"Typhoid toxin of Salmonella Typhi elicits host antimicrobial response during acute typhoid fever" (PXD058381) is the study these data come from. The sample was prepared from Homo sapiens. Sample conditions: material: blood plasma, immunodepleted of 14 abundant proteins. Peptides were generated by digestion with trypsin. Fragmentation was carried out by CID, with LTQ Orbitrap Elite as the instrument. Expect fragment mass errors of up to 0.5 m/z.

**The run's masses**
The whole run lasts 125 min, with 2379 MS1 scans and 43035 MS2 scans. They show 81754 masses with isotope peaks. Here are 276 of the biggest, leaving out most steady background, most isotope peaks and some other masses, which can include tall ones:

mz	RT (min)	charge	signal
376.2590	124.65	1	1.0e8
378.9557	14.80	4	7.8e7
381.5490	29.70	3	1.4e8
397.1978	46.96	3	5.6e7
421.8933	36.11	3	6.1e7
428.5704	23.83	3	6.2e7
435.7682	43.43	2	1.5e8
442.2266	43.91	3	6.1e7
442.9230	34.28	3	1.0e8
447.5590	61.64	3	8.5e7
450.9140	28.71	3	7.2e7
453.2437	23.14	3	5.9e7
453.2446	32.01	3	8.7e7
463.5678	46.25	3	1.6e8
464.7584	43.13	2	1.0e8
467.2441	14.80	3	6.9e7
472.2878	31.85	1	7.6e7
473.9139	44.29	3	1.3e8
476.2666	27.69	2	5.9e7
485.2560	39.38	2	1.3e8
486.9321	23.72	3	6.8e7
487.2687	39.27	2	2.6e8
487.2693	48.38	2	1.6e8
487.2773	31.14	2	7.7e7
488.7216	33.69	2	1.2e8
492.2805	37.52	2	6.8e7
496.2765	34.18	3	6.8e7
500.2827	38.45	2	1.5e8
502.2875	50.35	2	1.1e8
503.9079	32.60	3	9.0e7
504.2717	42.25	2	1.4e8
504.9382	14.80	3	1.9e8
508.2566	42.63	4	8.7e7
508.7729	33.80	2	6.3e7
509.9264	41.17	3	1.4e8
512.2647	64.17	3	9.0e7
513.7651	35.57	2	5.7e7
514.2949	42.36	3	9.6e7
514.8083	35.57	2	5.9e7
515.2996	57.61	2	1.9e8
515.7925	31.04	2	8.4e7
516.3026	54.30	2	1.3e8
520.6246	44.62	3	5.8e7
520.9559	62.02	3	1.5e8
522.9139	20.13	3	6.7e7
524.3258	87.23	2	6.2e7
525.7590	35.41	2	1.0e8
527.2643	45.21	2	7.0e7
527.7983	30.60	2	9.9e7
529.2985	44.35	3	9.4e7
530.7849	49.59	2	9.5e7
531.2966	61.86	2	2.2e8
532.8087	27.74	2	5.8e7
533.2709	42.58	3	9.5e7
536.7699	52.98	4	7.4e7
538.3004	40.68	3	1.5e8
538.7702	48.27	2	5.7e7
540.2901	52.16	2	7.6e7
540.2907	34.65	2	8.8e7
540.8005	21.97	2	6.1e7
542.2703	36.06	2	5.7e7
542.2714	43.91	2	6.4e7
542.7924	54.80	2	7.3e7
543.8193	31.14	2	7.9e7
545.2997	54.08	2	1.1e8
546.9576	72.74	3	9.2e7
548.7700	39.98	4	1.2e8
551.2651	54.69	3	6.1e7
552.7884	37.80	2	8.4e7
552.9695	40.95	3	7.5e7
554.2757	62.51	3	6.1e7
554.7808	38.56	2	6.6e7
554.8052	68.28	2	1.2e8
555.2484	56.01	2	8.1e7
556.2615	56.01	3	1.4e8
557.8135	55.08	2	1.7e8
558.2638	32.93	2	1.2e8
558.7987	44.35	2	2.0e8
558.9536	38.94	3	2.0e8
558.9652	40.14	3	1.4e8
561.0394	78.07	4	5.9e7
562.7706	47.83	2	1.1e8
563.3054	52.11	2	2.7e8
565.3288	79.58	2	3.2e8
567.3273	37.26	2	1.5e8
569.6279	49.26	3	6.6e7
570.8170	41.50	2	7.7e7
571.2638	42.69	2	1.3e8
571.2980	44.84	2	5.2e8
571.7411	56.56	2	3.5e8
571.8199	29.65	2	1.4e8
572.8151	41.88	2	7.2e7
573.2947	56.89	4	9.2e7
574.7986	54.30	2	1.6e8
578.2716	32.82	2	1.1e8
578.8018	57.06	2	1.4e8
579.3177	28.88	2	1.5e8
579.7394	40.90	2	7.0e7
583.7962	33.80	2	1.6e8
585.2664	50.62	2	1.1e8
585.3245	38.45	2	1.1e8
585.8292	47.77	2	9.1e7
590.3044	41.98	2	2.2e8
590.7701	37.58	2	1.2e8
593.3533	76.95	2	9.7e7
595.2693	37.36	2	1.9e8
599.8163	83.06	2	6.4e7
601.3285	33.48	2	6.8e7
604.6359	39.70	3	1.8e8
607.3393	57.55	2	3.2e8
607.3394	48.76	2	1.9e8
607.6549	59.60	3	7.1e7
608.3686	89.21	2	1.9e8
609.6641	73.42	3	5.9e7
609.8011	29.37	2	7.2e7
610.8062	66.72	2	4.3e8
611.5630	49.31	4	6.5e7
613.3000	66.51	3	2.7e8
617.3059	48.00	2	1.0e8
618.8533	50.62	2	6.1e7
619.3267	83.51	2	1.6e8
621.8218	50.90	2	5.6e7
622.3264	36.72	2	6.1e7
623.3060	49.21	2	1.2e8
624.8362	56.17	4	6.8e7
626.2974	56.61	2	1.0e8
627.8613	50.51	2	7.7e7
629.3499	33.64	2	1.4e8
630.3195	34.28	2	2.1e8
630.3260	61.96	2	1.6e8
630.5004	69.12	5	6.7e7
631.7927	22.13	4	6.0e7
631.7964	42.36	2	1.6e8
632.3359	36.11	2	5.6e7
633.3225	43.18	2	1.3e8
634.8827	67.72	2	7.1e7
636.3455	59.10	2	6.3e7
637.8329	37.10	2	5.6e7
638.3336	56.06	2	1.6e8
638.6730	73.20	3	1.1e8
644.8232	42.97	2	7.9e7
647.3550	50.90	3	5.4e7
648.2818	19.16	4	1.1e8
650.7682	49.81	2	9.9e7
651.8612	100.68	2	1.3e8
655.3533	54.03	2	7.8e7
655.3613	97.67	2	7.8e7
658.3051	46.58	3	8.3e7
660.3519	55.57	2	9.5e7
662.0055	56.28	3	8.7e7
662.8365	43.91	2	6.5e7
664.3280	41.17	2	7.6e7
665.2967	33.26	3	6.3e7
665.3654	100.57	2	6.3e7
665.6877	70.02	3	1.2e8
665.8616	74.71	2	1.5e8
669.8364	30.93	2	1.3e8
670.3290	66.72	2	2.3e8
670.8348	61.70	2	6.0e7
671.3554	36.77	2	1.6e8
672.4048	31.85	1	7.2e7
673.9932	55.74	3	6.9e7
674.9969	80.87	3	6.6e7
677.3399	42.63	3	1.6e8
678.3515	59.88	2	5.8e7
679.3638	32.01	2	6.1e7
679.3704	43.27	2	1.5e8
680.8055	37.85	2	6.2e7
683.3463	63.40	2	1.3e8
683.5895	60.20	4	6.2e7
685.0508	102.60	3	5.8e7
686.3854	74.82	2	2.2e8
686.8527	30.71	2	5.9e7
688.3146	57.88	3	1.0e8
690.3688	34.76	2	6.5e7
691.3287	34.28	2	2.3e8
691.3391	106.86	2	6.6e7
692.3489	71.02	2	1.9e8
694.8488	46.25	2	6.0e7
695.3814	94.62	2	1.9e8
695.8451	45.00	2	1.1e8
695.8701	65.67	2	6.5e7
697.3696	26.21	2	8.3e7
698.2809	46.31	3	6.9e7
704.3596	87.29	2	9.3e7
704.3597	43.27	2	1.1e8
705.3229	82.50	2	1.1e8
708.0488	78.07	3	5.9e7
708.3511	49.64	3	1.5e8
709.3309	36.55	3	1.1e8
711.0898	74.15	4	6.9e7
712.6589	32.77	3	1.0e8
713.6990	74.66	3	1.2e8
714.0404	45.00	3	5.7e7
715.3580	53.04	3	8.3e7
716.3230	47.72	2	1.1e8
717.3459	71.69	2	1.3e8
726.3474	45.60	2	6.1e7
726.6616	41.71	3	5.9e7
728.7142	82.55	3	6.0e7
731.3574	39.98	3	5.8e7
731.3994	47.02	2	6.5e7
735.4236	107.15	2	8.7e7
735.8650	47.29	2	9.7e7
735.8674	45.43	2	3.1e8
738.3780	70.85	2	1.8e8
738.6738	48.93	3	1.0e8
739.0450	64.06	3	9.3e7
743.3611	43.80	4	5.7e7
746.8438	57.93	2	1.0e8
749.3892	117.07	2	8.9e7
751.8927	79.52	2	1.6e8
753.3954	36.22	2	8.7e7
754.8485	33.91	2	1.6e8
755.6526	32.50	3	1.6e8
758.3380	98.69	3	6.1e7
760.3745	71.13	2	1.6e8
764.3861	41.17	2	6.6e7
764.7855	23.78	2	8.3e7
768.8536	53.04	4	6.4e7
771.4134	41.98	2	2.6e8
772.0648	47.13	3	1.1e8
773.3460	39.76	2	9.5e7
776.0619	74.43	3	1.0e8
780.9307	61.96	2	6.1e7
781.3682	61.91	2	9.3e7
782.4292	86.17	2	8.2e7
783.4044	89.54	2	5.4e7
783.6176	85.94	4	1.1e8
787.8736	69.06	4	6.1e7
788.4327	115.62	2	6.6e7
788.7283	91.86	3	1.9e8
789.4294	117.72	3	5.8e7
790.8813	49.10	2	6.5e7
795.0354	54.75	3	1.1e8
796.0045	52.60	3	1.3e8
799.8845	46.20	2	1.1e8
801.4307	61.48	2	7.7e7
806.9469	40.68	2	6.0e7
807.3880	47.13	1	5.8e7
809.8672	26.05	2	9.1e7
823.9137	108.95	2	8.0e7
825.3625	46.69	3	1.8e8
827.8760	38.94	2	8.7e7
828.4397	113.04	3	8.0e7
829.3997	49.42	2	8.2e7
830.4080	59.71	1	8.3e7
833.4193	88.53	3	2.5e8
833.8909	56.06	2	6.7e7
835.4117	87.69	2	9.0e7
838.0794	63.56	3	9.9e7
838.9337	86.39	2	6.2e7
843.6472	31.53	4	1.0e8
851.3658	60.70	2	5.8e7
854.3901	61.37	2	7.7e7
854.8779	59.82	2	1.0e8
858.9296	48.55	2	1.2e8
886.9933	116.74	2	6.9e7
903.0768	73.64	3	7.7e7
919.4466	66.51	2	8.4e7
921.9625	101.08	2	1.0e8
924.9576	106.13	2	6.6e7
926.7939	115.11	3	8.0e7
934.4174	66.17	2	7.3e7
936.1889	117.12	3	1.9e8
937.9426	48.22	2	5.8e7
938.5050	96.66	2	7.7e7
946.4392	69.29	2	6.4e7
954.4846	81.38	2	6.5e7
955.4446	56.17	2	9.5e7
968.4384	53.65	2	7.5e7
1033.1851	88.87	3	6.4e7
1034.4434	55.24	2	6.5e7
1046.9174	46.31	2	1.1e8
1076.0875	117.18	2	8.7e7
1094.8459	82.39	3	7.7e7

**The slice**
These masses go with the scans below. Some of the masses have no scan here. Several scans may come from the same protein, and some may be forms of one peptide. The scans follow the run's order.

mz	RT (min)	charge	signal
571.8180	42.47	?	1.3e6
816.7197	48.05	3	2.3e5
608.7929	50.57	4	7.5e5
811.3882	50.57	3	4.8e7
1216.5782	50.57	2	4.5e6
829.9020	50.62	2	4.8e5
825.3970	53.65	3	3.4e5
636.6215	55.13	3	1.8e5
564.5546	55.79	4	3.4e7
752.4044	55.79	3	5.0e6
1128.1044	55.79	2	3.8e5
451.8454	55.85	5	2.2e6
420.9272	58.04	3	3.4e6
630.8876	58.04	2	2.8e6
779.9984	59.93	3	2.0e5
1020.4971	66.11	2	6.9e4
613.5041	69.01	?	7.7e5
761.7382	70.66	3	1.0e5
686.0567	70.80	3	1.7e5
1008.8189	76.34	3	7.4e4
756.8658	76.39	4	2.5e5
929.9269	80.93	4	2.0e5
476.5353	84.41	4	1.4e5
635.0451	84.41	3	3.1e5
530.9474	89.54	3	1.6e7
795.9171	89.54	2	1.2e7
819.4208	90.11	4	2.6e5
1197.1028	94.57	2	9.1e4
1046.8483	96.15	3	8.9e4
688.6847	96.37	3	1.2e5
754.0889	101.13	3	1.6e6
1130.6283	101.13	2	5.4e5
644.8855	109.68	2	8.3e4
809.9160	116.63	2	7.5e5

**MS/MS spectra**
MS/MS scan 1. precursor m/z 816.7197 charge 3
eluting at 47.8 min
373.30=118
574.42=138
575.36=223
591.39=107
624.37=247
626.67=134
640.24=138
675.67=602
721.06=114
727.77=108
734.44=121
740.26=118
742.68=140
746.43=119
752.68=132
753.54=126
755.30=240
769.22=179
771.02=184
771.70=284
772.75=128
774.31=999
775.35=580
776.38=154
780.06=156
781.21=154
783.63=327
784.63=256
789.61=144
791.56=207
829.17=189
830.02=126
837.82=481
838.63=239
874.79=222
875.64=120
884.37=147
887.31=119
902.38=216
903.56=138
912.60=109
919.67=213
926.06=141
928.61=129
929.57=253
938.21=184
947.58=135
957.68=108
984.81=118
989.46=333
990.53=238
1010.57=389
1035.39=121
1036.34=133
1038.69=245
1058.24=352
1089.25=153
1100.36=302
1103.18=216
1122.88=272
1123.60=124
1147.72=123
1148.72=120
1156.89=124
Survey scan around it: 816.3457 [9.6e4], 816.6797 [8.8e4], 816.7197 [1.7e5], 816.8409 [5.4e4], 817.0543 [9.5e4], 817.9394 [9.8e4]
Peptide call: no confident match

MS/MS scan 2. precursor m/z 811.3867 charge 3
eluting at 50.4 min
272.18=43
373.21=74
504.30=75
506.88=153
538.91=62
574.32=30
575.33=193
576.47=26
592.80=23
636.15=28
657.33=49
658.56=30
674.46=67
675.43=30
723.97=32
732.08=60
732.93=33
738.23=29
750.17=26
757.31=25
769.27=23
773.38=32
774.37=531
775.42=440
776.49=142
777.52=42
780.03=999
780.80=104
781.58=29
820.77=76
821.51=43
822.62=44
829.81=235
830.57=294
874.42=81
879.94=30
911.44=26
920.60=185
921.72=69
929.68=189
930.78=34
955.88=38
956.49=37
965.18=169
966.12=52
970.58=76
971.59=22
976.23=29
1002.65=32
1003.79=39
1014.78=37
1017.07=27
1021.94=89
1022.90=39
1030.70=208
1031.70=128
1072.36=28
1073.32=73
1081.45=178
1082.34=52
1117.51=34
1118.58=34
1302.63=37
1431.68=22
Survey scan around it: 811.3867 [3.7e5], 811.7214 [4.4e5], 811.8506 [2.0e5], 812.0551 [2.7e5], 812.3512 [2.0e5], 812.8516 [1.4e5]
Peptide call: RQEC[+57.0215]SIPVC[+57.0215]GQDQVTVAMTPR
Posterior probability: 99%
Alternative assignments: none
Protein: Prothrombin (F2, P00734)
Peak annotations: 272.18 is y2 | 373.21 is y3 | 504.30 is y4 | 574.32 is b4 | 575.33 is y5 | 576.47 is y5 isotope | 657.33 is y6-NH3 | 674.46 is y6 | 675.43 is y6 isotope | 732.08 is y13 2+ | 774.37 is b6 | 775.42 is y7 | 776.49 is y7 isotope | 780.03 is b13 2+ | 829.81 is y15 2+ or b14 2+ | 874.42 is y8 | 879.94 is b15 2+ | 920.60 is b16-H2O 2+ | 929.68 is b16 2+ | 965.18 is b17 2+ | 970.58 is b8 | 971.59 is b8 isotope | 1002.65 is y9 | 1021.94 is b18-NH3 2+ or b18-H2O 2+ | 1030.70 is b18 2+ | 1081.45 is b19 2+ | 1117.51 is y10 | 1302.63 is y12

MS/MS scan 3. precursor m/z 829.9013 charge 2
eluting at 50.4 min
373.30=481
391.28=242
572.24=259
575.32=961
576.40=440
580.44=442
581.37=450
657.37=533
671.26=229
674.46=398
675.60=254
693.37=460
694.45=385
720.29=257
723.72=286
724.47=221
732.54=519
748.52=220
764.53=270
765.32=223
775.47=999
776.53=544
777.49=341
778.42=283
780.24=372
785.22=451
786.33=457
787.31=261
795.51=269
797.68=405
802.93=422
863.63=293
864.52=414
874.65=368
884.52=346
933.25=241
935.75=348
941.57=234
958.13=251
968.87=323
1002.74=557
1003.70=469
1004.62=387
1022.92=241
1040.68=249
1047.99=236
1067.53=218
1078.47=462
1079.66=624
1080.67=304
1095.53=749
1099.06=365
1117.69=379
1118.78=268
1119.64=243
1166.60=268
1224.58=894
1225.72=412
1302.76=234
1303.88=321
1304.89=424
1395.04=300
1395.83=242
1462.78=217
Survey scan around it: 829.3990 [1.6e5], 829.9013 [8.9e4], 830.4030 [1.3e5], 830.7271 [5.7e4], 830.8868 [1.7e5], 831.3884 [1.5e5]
Relative to scan 2, this peptide measures about 773.35 Da lighter. Recurring here: that scan's y3, y5, y6, y7, y8, y9, y10 and y12.
Peptide call: PVC[+57.0215]GQDQVTVAMTPR
Posterior probability: 99%
Alternative assignments: none
Protein: Prothrombin (F2, P00734)
Peak annotations: 373.30 is y3 | 575.32 is y5 | 576.40 is y5 isotope | 657.37 is b6 | 674.46 is y6 | 775.47 is y7 | 776.53 is y7 isotope | 874.65 is y8 | 884.52 is b8 | 1002.74 is y9 | 1067.53 is b10-NH3 | 1117.69 is y10 | 1118.78 is y10 isotope | 1302.76 is y12 | 1462.78 is y13

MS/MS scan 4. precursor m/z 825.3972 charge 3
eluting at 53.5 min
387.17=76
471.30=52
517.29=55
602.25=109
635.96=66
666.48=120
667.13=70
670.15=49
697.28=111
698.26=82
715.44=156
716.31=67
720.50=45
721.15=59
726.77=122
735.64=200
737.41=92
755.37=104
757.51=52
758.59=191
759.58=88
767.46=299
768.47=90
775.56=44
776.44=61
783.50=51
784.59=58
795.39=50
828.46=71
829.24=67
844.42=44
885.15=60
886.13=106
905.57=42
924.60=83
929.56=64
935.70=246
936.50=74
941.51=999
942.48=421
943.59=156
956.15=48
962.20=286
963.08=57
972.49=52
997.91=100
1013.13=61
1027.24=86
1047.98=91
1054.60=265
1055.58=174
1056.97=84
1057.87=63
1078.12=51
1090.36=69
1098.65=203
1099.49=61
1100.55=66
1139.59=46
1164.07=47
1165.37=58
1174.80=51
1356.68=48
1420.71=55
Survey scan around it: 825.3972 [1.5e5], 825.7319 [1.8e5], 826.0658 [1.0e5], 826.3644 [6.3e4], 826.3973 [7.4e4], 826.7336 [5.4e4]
Peptide call: C[+39.9949]M[+15.9949]ADKTLPEC[+57.0215]SKLPNNVLQEK
Posterior probability: 70%
Alternative assignments: none
Protein: Afamin (AFM, P43652), if the peptide is right
Peak annotations: 387.17 is y3-NH3 | 517.29 is y4 | 715.44 is y12 2+ | 758.59 is b13-H2O 2+ | 767.46 is b13 2+ | 828.46 is y14 2+ | 844.42 is y7 | 885.15 is y15 2+ | 924.60 is y8-NH3 | 935.70 is y16 2+ | 941.51 is y8 | 942.48 is y8 isotope | 1027.24 is b18-H2O 2+ or b9-H2O | 1054.60 is y9 | 1055.58 is y9 isotope | 1056.97 is y18 2+ | 1420.71 is b12

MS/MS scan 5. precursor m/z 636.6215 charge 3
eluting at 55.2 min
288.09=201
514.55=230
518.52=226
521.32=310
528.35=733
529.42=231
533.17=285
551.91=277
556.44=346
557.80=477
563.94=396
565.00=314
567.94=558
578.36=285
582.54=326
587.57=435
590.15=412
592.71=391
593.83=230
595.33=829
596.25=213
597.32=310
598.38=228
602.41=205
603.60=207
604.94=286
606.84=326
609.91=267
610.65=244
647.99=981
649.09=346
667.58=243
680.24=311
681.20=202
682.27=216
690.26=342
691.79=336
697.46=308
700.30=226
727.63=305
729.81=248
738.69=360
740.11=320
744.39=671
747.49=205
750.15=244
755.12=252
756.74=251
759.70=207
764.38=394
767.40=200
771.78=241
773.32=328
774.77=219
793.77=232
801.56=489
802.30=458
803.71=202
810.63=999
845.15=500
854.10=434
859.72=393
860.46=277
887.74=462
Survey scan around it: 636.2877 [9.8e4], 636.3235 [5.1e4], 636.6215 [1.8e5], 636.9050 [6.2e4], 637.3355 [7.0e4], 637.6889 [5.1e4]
Peptide call: AESPEVC[+57.0215]FNEESPKIGN with an M+1 precursor
Posterior probability: 99%
Alternative assignments: none
Protein: Afamin (AFM, P43652)
Peak annotations: 288.09 is b3 | 528.35 is y5 | 529.42 is y5 isotope | 567.94 is y10 2+ | 582.54 is b10 2+ | 647.99 is y11 2+ | 690.26 is b12 2+ | 697.46 is y12 2+ | 729.81 is b13-H2O 2+ | 738.69 is b13 2+ | 744.39 is y7 | 773.32 is b7 | 810.63 is y14 2+ | 854.10 is y15 2+ | 859.72 is b15 2+

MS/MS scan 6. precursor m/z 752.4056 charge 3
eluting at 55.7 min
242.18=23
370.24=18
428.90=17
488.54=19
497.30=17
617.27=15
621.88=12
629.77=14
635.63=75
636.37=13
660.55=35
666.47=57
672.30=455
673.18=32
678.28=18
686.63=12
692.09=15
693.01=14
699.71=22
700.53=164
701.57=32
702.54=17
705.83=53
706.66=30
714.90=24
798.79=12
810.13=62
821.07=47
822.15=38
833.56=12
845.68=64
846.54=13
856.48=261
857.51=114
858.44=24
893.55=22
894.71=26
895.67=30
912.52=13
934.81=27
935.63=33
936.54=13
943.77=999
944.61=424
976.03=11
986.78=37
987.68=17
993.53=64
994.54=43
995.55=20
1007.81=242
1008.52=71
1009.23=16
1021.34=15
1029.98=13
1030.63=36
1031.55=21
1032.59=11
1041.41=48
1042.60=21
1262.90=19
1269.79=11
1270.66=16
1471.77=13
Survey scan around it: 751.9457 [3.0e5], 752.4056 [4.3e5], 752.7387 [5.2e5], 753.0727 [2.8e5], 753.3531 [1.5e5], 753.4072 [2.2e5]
Peptide call: LKKPVAFSDYIHPVC[+57.0215]LPDR
Posterior probability: 99%
Alternative assignments: none
Protein: Prothrombin (F2, P00734)
Peak annotations: 242.18 is b2 | 635.63 is y10 2+ | 660.55 is y5 | 672.30 is y17 3+ | 700.53 is b12 2+ | 714.90 is y18 3+ | 810.13 is y13 2+ | 845.68 is y14 2+ | 856.48 is y7 | 857.51 is y7 isotope | 943.77 is y16 2+ | 986.78 is b9 | 987.68 is b9 isotope | 993.53 is y8 | 994.54 is y8 isotope | 1007.81 is y17 2+ | 1041.41 is b18 2+ | 1269.79 is y10 | 1471.77 is y12

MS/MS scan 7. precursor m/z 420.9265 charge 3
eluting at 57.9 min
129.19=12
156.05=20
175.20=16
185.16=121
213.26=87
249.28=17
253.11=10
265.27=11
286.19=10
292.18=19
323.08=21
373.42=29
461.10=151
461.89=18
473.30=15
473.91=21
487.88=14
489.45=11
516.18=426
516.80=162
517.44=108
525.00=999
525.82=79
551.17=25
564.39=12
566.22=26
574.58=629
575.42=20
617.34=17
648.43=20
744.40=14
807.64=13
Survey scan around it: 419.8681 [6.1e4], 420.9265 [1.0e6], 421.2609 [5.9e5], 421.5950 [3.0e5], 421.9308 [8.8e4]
Peptide call: IVQIYKDLLR
Posterior probability: 99%
Alternative assignments: none
Protein: Afamin (AFM, P43652)
Peak annotations: 185.16 is a2 | 213.26 is b2 | 373.42 is b6 2+ | 461.10 is y7 2+ | 516.18 is y4 | 525.00 is y8 2+ | 574.58 is y9 2+

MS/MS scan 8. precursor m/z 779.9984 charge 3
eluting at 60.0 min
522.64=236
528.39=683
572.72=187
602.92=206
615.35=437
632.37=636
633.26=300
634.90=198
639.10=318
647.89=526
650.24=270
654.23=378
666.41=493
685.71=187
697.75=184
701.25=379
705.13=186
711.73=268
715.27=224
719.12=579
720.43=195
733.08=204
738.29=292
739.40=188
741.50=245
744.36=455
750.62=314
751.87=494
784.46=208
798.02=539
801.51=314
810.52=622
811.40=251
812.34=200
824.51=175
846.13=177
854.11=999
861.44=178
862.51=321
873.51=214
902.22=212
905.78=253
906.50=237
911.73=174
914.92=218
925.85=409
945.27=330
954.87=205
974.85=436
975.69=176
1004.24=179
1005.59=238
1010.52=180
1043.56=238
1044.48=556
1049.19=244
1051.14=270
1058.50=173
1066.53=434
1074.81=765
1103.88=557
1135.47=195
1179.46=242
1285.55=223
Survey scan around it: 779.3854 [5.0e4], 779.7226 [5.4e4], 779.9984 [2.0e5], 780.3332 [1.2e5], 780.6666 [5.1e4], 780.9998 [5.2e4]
Peptide call: C[+39.9949]C[+57.0215]KAESPEVC[+57.0215]FNEESPKIGN
Posterior probability: 70%
Alternative assignments: none
Protein: Afamin (AFM, P43652), if the peptide is right
Peak annotations: 522.64 is b9 2+ | 528.39 is y5 | 602.92 is b10 2+ | 615.35 is y6 | 632.37 is b5 | 633.26 is b5 isotope | 647.89 is y11 2+ | 697.75 is y12 2+ | 701.25 is b6-H2O | 719.12 is b6 | 744.36 is y7 | 798.02 is b13 2+ | 810.52 is y14 2+ | 854.11 is y15 2+ | 862.51 is b14 2+ | 873.51 is y8 | 905.78 is b15 2+ | 945.27 is b8 | 1044.48 is b9 | 1074.81 is b18 2+ | 1103.88 is b19 2+

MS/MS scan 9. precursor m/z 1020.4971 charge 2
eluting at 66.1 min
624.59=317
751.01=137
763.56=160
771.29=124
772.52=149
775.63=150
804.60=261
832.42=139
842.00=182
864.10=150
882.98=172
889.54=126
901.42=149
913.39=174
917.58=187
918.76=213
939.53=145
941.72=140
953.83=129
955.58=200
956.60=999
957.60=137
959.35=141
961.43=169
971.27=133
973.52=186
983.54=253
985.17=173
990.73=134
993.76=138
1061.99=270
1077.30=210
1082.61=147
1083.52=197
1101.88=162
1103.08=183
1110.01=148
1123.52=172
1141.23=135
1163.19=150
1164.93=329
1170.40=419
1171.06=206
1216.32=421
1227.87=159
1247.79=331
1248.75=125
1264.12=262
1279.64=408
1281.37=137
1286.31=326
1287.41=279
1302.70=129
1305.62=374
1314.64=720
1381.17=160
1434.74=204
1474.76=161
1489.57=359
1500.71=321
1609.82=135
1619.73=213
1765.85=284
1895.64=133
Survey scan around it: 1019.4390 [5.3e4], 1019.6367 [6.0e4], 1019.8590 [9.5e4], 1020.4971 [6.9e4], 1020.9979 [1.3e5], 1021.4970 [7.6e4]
Peptide call: [+27.9949]-TFGSGEADC[+57.0215]GLRPLFEKK
Posterior probability: 30%
Alternative assignments: none
Protein: Prothrombin (F2, P00734), if the peptide is right
Peak annotations: 624.59 is y10 2+ | 917.58 is y7 | 1123.52 is b11 | 1247.79 is y10 | 1248.75 is y10 isotope | 1279.64 is b12 | 1619.73 is b15-NH3 | 1765.85 is b16

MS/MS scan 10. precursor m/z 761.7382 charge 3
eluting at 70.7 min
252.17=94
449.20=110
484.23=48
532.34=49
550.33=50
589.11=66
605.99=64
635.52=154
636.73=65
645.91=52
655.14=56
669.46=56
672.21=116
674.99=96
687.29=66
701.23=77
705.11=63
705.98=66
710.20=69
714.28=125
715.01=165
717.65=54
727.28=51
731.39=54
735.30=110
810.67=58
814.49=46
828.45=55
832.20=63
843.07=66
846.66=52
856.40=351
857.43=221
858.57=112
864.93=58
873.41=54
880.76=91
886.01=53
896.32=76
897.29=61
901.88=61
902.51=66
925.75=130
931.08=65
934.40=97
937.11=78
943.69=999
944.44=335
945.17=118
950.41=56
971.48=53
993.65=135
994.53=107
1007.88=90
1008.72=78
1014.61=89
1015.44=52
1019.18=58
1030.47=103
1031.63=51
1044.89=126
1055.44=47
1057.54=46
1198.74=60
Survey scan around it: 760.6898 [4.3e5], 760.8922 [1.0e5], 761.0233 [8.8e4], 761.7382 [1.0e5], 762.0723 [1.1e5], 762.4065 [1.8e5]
Peptide call: [+27.9949]-LKKPVAFSDYIHPVC[+57.0215]LPDR
Posterior probability: 30%
Alternative assignments: none
Protein: Prothrombin (F2, P00734), if the peptide is right
Peak annotations: 252.17 is b2-H2O | 635.52 is y10 2+ | 645.91 is b11 2+ | 672.21 is y17 3+ | 714.28 is b12 2+ | 856.40 is y7 | 857.43 is y7 isotope | 934.40 is y16-H2O 2+ | 943.69 is y16 2+ | 993.65 is y8 | 994.53 is y8 isotope | 1007.88 is y17 2+ | 1014.61 is b9 | 1015.44 is b9 isotope

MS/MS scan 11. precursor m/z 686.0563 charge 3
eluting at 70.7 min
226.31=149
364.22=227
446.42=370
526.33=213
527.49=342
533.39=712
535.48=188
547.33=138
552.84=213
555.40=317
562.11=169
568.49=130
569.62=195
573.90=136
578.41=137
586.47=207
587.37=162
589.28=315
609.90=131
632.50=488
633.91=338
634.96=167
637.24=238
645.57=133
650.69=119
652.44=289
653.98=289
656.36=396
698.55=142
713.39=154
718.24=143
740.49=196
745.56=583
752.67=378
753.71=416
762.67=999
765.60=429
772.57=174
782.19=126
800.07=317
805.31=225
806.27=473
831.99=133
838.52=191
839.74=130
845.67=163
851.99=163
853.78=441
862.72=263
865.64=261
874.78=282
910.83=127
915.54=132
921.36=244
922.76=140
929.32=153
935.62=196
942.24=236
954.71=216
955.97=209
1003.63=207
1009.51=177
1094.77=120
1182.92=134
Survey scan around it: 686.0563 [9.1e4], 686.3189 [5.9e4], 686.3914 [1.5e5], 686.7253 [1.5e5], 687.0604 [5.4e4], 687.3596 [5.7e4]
Peptide call: LTKIAPQLSTEELVSLGEK
Posterior probability: 99%
Alternative assignments: none
Protein: Afamin (AFM, P43652)
Peak annotations: 446.42 is y4 | 527.49 is b5 or b10 2+ | 533.39 is y5 | 552.84 is y10 2+ | 632.50 is y6 | 656.36 is b12 2+ | 745.56 is y7 | 752.67 is b7 | 753.71 is b14-H2O 2+ | 762.67 is b14 2+ | 765.60 is y14 2+ | 806.27 is b15 2+ | 853.78 is b16-H2O 2+ | 862.72 is b16 2+ | 865.64 is b8 | 955.97 is b18 2+ | 1003.63 is y9 | 1182.92 is b11

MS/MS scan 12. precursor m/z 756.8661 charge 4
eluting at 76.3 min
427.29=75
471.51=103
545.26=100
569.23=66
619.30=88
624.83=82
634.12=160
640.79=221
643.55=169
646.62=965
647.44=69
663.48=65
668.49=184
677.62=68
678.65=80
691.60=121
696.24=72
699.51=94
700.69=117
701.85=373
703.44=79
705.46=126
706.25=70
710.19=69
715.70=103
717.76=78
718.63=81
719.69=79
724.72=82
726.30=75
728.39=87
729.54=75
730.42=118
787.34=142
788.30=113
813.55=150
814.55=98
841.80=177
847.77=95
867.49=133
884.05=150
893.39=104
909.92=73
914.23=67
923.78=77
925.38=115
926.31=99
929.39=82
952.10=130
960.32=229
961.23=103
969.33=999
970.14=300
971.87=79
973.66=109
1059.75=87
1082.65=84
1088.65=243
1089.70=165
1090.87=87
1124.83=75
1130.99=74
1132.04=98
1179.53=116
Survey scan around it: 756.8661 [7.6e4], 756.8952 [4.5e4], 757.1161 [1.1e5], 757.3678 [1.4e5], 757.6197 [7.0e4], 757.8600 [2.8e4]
Peptide call: KSDVGFLPPFPTLDPEEKC[+57.0215]QAYESNR
Posterior probability: 90%
Alternative assignments: none
Protein: Afamin (AFM, P43652)
Peak annotations: 471.51 is b9 2+ | 646.62 is y16 3+ | 668.49 is y5 | 691.60 is b13-H2O 2+ | 700.69 is b13 2+ | 730.42 is b7-NH3 | 813.55 is y13 2+ | 867.49 is y7 | 884.05 is b23 3+ | 969.33 is y16 2+ | 1088.65 is b10 | 1089.70 is b10 isotope | 1179.53 is b21 2+

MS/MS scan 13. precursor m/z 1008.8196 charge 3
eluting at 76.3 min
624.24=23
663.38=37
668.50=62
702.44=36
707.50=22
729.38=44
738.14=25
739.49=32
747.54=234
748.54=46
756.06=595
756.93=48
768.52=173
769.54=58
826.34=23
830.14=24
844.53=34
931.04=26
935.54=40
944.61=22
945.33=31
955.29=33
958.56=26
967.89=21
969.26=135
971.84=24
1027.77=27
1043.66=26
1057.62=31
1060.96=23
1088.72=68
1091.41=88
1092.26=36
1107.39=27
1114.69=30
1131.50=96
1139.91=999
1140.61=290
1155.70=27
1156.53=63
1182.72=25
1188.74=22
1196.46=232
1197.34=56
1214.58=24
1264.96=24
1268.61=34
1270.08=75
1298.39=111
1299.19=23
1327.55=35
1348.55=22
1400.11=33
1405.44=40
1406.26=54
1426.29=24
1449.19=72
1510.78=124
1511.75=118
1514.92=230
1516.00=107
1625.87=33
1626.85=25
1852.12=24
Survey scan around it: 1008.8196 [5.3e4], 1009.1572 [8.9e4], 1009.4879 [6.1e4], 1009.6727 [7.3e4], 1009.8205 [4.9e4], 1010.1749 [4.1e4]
The same neutral mass as scan 12, in a different charge state and at about the same time. The peaks in common include scan 12's b10, y5 and y16 2+.
Peptide call: KSDVGFLPPFPTLDPEEKC[+57.0215]QAYESNR
Posterior probability: 99%
Alternative assignments: none
Protein: Afamin (AFM, P43652)
Peak annotations: 668.50 is y5 | 707.50 is y11 2+ | 739.49 is y6 | 747.54 is b7 | 748.54 is b7 isotope | 756.06 is y12 2+ | 844.53 is b8 | 935.54 is b17 2+ | 969.26 is y16 2+ | 1088.72 is b10 | 1091.41 is y18 2+ | 1139.91 is y19 2+ | 1155.70 is y9 | 1196.46 is y20 2+ | 1298.39 is y22 2+ | 1405.44 is y24 2+ | 1510.78 is y12 | 1511.75 is y12 isotope | 1514.92 is b14 | 1516.00 is b14 isotope | 1625.87 is y13 | 1626.85 is y13 isotope

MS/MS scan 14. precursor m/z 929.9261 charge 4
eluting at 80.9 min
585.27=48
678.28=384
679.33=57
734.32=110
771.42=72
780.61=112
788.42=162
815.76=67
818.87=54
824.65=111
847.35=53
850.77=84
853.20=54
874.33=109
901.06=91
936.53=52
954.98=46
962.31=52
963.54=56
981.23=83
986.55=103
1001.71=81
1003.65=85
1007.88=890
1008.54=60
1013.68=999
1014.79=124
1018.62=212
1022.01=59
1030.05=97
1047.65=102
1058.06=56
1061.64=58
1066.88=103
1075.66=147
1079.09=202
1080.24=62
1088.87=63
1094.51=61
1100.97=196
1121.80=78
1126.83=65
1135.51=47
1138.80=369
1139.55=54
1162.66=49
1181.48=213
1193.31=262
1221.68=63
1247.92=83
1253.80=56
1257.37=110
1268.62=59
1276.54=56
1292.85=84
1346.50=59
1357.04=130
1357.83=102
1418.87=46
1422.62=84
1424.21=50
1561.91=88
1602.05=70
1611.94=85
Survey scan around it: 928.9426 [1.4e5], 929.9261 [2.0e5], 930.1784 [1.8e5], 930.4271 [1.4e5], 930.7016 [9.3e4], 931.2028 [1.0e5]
Peptide call: ADKTYVPPPFSQDLFTFHADM[+15.9949]C[+57.0215]QSQNEELQR with an M+1 precursor
Posterior probability: 98%
Alternative assignments: none
Protein: Afamin (AFM, P43652)
Peak annotations: 678.28 is b6 | 679.33 is b6 isotope | 780.61 is b14 2+ | 788.42 is y6 | 954.98 is y15 2+ | 981.23 is y24 3+ | 986.55 is y8-NH3 | 1003.65 is y8 | 1013.68 is y25 3+ | 1079.09 is y17 2+ | 1100.97 is b28 3+ or y27 3+ | 1135.51 is y18 2+ | 1138.80 is b29 3+ | 1181.48 is b30 3+ | 1193.31 is y19 2+ | 1257.37 is y20 2+ | 1357.04 is b23 2+ | 1422.62 is y23 2+

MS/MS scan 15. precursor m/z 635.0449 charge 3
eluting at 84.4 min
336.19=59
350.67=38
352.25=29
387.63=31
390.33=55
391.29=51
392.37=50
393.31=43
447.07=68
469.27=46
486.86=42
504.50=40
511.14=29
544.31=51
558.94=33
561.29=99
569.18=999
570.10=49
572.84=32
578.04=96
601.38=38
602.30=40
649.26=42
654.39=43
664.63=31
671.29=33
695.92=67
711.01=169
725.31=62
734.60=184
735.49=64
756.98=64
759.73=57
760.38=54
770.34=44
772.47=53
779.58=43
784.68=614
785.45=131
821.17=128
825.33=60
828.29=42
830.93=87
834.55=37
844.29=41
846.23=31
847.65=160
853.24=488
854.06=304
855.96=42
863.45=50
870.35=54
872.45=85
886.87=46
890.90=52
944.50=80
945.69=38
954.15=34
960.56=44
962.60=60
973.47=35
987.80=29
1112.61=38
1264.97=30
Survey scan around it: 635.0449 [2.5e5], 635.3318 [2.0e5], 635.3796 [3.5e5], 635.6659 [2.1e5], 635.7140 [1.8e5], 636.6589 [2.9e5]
Peptide call: VVHFIYIAILSQKFPK
Posterior probability: 99%
Alternative assignments: none
Protein: Afamin (AFM, P43652)
Peak annotations: 336.19 is b3 | 569.18 is y14 3+ | 711.01 is y12 2+ | 734.60 is y6 | 735.49 is y6 isotope | 759.73 is b6 | 784.68 is y13 2+ | 830.93 is b14 2+ | 847.65 is y7 | 853.24 is y14 2+ | 872.45 is b7 | 960.56 is y8

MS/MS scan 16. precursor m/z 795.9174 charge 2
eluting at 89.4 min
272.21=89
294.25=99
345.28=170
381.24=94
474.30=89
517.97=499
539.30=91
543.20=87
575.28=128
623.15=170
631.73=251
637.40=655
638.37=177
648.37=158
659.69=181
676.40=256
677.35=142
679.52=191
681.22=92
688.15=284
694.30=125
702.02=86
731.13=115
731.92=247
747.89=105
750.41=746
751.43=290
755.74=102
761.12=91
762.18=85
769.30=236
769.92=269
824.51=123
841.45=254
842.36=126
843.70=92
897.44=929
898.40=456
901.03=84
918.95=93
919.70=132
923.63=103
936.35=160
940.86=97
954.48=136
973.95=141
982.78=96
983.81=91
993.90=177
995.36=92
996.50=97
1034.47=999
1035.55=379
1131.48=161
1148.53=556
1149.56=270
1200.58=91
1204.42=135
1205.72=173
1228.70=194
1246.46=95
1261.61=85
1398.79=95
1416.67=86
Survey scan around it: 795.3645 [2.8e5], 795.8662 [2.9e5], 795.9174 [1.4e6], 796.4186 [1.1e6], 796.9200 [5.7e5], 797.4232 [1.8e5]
Peptide call: ESLLNHFLYEVAR
Posterior probability: 99%
Alternative assignments: none
Protein: Afamin (AFM, P43652)
Peak annotations: 345.28 is y3 | 474.30 is y4 | 517.97 is y8 2+ | 539.30 is b5-H2O | 637.40 is y5 | 638.37 is y5 isotope | 676.40 is b6-H2O | 688.15 is y11 2+ | 694.30 is b6 | 750.41 is y6 | 751.43 is y6 isotope | 841.45 is b7 | 842.36 is b7 isotope | 897.44 is y7 | 898.40 is y7 isotope | 936.35 is b8-H2O | 954.48 is b8 | 1034.47 is y8 | 1035.55 is y8 isotope | 1148.53 is y9 | 1149.56 is y9 isotope | 1228.70 is b10-H2O | 1246.46 is b10 | 1261.61 is y10 | 1398.79 is b12-H2O | 1416.67 is b12

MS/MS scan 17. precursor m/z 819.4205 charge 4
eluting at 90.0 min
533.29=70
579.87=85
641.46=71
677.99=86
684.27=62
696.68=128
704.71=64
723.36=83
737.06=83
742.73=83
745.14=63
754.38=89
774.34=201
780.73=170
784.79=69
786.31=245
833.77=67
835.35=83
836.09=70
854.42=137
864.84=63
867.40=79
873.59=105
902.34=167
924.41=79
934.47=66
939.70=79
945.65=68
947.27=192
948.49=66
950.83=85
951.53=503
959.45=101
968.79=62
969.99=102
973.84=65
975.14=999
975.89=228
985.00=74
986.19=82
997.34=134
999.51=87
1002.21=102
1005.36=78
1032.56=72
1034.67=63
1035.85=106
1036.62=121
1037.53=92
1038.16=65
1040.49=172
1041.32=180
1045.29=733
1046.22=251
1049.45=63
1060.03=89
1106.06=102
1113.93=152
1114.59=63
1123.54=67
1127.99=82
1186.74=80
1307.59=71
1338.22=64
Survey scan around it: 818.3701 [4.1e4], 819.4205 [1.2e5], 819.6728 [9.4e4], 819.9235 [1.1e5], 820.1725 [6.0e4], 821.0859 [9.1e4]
Peptide call: none found

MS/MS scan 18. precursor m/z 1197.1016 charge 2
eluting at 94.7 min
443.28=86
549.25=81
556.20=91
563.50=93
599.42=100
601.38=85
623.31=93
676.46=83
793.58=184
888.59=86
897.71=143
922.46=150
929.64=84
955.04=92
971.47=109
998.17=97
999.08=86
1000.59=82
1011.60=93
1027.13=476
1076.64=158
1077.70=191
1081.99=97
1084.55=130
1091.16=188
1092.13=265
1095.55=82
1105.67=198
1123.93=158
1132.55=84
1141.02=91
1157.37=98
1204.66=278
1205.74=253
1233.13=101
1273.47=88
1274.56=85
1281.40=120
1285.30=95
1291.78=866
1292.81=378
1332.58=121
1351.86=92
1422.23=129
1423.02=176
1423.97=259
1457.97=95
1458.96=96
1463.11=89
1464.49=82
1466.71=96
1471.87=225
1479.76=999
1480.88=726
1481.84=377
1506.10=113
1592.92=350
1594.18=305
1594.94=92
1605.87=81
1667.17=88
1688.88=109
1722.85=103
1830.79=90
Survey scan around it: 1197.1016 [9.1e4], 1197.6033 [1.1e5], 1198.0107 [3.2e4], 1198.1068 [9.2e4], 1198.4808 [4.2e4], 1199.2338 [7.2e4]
Peptide call: IVEGSDAEIGMSPWQVMLFRK
Posterior probability: 99%
Alternative assignments: none
Protein: Prothrombin (F2, P00734)
Peak annotations: 563.50 is y4 | 601.38 is b6 | 676.46 is y5-H2O | 793.58 is y6 | 971.47 is b10 | 998.17 is y17 2+ | 1084.55 is b11-H2O | 1091.16 is y19 2+ | 1204.66 is y9 | 1205.74 is y9 isotope | 1291.78 is y10 | 1292.81 is y10 isotope | 1479.76 is y12 | 1480.88 is y12 isotope | 1592.92 is y13 | 1830.79 is b17

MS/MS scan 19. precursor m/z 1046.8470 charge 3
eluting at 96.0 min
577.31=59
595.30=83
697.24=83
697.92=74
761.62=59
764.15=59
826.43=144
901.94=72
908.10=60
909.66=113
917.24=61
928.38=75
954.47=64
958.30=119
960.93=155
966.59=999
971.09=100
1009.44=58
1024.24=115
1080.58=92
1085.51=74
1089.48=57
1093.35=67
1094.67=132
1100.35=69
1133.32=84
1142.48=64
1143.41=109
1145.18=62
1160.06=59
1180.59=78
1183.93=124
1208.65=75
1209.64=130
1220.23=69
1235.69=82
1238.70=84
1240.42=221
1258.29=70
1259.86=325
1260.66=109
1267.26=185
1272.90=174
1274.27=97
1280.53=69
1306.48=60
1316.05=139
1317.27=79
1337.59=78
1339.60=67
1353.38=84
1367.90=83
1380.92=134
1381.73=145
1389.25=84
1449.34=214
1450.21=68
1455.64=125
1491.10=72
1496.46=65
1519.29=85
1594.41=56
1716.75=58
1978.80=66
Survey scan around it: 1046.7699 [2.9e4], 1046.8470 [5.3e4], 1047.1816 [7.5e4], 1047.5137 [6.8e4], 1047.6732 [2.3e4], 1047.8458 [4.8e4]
Peptide call: LKHELTDEELQSLFTNFANVVDKC[+57.0215]C[+57.0215]K
Posterior probability: 99%
Alternative assignments: none
Protein: Afamin (AFM, P43652)
Peak annotations: 577.31 is y4-H2O | 595.30 is y4 | 901.94 is y15 2+ | 1009.44 is y25 3+ | 1093.35 is y9 | 1142.48 is y19-H2O 2+ | 1180.59 is a10 | 1208.65 is b10 | 1240.42 is y10 | 1259.86 is y21 2+ | 1272.90 is b22 2+ | 1316.05 is y22 2+ | 1337.59 is y11-NH3 | 1380.92 is y23 2+ | 1449.34 is y24 2+ | 1455.64 is y12

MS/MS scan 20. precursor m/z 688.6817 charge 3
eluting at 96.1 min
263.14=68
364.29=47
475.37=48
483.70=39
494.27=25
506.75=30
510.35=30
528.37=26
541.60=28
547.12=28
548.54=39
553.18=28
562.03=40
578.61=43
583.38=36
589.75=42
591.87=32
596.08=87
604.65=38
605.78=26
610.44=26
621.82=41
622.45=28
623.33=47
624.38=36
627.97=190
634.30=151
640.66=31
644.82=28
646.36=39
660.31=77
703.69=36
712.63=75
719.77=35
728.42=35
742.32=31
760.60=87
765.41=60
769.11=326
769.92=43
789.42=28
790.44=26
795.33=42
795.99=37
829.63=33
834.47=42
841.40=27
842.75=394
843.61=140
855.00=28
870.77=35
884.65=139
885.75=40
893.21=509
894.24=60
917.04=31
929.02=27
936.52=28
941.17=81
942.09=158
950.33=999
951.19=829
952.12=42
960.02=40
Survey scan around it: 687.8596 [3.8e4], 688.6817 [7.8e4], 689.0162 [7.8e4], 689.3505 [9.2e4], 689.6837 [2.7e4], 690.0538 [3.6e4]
Peptide call: LKHELTDEELQSLFTNF
Posterior probability: 99%
Alternative assignments: none
Protein: Afamin (AFM, P43652)
Peak annotations: 528.37 is y4 | 596.08 is b10-H2O 2+ or b15 3+ | 623.33 is y5-H2O | 728.42 is y6 | 769.11 is b13 2+ | 842.75 is b14 2+ | 893.21 is b15 2+ | 941.17 is b16-H2O 2+ | 950.33 is b16 2+

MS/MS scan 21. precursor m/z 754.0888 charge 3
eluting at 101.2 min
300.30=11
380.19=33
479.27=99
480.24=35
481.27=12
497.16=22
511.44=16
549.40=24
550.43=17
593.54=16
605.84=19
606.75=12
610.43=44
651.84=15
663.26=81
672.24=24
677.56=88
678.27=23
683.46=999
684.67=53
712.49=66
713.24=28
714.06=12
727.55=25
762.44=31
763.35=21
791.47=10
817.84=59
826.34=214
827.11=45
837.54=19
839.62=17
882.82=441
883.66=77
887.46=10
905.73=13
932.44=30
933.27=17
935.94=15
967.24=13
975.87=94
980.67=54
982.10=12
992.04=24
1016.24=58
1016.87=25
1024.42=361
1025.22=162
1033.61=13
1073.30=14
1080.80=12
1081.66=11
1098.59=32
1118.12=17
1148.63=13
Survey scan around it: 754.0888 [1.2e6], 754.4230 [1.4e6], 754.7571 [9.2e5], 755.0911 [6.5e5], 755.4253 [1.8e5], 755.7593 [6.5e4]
Peptide call: [+27.9949]-GQPSVLQVVNLPIVERPVC[+57.0215]K
Posterior probability: 85%
Alternative assignments: none
Protein: Prothrombin (F2, P00734)
Peak annotations: 380.19 is b4-H2O | 479.27 is b5-H2O | 497.16 is b5 | 549.40 is y9 2+ | 610.43 is b6 | 663.26 is y11 2+ | 683.46 is y18 3+ | 712.49 is y12 2+ | 826.34 is y14 2+ | 882.82 is y15 2+ | 975.87 is y17 2+ | 1024.42 is y18 2+

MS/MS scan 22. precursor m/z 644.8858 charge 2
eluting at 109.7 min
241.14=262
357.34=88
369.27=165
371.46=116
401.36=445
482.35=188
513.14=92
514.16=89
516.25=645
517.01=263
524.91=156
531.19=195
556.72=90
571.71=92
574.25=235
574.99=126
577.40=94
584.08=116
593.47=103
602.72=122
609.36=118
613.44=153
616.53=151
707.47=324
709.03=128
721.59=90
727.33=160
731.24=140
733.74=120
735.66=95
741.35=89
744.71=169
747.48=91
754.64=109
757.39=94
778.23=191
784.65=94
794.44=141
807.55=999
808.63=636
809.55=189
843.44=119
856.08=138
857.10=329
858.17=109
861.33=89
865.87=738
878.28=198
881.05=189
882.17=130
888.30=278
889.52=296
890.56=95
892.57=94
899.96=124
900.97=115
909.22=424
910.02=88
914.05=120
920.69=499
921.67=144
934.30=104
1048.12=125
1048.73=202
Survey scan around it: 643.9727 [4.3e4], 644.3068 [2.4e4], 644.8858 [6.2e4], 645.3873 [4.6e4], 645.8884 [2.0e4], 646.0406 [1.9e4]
Relative to scan 7, the neutral mass is about 28.00 Da heavier. Recurring here: that scan's y4 and y8 2+. Shifted by that mass: scan 7's b2 to 241.14.
Peptide call: [+27.9949]-IVQIYKDLLR
Posterior probability: 85%
Alternative assignments: none
Protein: Afamin (AFM, P43652)
Peak annotations: 241.14 is b2 | 369.27 is b3 | 401.36 is y3 | 482.35 is b4 | 516.25 is y4 | 524.91 is y8 2+ | 807.55 is y6 | 808.63 is y6 isotope | 920.69 is y7 | 921.67 is y7 isotope | 1048.73 is y8

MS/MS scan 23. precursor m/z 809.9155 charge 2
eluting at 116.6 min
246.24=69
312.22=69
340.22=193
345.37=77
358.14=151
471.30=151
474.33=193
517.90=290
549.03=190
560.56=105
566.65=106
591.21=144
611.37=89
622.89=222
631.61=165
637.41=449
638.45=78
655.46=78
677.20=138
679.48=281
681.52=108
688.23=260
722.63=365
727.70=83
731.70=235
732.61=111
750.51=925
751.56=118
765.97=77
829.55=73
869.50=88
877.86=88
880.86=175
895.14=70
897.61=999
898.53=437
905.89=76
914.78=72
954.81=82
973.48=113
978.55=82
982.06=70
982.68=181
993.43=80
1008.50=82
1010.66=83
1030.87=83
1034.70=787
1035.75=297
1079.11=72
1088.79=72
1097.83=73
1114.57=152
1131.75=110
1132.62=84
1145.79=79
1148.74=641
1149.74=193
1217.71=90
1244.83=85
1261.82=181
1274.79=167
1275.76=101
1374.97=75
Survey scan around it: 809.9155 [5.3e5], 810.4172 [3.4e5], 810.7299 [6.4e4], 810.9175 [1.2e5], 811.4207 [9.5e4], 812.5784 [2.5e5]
Compared with scan 16, the neutral mass is about 28.00 Da heavier. Recurring here: scan 16's y5, y6, y7, y8, y8 2+, y9, y10 and y11 2+. Moved by the same mass: scan 16's b7 to 869.50, b8 to 982.68, b10 to 1274.79.
Peptide call: [+27.9949]-ESLLNHFLYEVAR
Posterior probability: 90%
Alternative assignments: none
Protein: Afamin (AFM, P43652)
Peak annotations: 246.24 is y2 | 340.22 is b3-H2O | 345.37 is y3 | 358.14 is b3 | 471.30 is b4 | 474.33 is y4 | 517.90 is y8 2+ | 631.61 is y10 2+ | 637.41 is y5 | 638.45 is y5 isotope | 688.23 is y11 2+ | 722.63 is b6 or y12-H2O 2+ | 731.70 is y12 2+ | 750.51 is y6 | 751.56 is y6 isotope | 869.50 is b7 | 897.61 is y7 | 898.53 is y7 isotope | 982.68 is b8 | 1034.70 is y8 | 1035.75 is y8 isotope | 1131.75 is y9-NH3 | 1132.62 is y9-NH3 isotope | 1145.79 is b9 | 1148.74 is y9 | 1149.74 is y9 isotope | 1244.83 is y10-NH3 | 1261.82 is y10 | 1274.79 is b10 | 1275.76 is b10 isotope | 1374.97 is y11

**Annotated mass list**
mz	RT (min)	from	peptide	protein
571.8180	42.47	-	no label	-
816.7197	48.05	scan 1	no label	-
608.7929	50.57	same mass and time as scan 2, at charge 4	RQEC[+57.0215]SIPVC[+57.0215]GQDQVTVAMTPR	F2
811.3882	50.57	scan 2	RQEC[+57.0215]SIPVC[+57.0215]GQDQVTVAMTPR	F2
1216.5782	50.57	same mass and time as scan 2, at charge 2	RQEC[+57.0215]SIPVC[+57.0215]GQDQVTVAMTPR	F2
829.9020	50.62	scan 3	PVC[+57.0215]GQDQVTVAMTPR	F2
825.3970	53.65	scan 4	C[+39.9949]M[+15.9949]ADKTLPEC[+57.0215]SKLPNNVLQEK (uncertain)	AFM, if the peptide is right
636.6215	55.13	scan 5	AESPEVC[+57.0215]FNEESPKIGN with an M+1 precursor	AFM
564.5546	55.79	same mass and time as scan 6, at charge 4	LKKPVAFSDYIHPVC[+57.0215]LPDR	F2
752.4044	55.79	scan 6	LKKPVAFSDYIHPVC[+57.0215]LPDR	F2
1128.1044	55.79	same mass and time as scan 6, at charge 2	LKKPVAFSDYIHPVC[+57.0215]LPDR	F2
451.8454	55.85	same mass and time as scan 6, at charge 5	LKKPVAFSDYIHPVC[+57.0215]LPDR	F2
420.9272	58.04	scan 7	IVQIYKDLLR	AFM
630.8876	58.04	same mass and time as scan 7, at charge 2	IVQIYKDLLR	AFM
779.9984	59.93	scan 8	C[+39.9949]C[+57.0215]KAESPEVC[+57.0215]FNEESPKIGN (uncertain)	AFM, if the peptide is right
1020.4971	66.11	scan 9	[+27.9949]-TFGSGEADC[+57.0215]GLRPLFEKK (only a guess)	F2, if the peptide is right
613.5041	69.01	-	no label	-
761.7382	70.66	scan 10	[+27.9949]-LKKPVAFSDYIHPVC[+57.0215]LPDR (only a guess)	F2, if the peptide is right
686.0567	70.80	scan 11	LTKIAPQLSTEELVSLGEK	AFM
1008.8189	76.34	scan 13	KSDVGFLPPFPTLDPEEKC[+57.0215]QAYESNR	AFM
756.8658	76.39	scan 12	KSDVGFLPPFPTLDPEEKC[+57.0215]QAYESNR	AFM
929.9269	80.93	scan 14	ADKTYVPPPFSQDLFTFHADM[+15.9949]C[+57.0215]QSQNEELQR with an M+1 precursor	AFM
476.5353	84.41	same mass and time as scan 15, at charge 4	VVHFIYIAILSQKFPK	AFM
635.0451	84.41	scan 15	VVHFIYIAILSQKFPK	AFM
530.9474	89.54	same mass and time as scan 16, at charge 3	ESLLNHFLYEVAR	AFM
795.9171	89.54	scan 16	ESLLNHFLYEVAR	AFM
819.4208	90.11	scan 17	no label	-
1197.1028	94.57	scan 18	IVEGSDAEIGMSPWQVMLFRK	F2
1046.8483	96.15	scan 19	LKHELTDEELQSLFTNFANVVDKC[+57.0215]C[+57.0215]K	AFM
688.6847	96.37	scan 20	LKHELTDEELQSLFTNF	AFM
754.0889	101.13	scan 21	[+27.9949]-GQPSVLQVVNLPIVERPVC[+57.0215]K	F2
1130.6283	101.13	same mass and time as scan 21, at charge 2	[+27.9949]-GQPSVLQVVNLPIVERPVC[+57.0215]K	F2
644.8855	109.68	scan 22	[+27.9949]-IVQIYKDLLR	AFM
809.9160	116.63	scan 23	[+27.9949]-ESLLNHFLYEVAR	AFM

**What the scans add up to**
- Scans 2, 3, 6, 18 and 21: 5 peptides of Prothrombin (F2, P00734). These scans cover residues 178-198, 364-384, 468-486 and 518-537 of its 622 residues. Scans 9 and 10 may belong here too.
- Scans 5, 7, 11, 12, 13, 14, 15, 16, 19, 20, 22 and 23: 9 peptides of Afamin (AFM, P43652). These scans cover residues 130-168, 234-249, 373-382, 435-453, 515-545 and 557-599 of its 599 residues. Scans 4 and 8 may belong here too.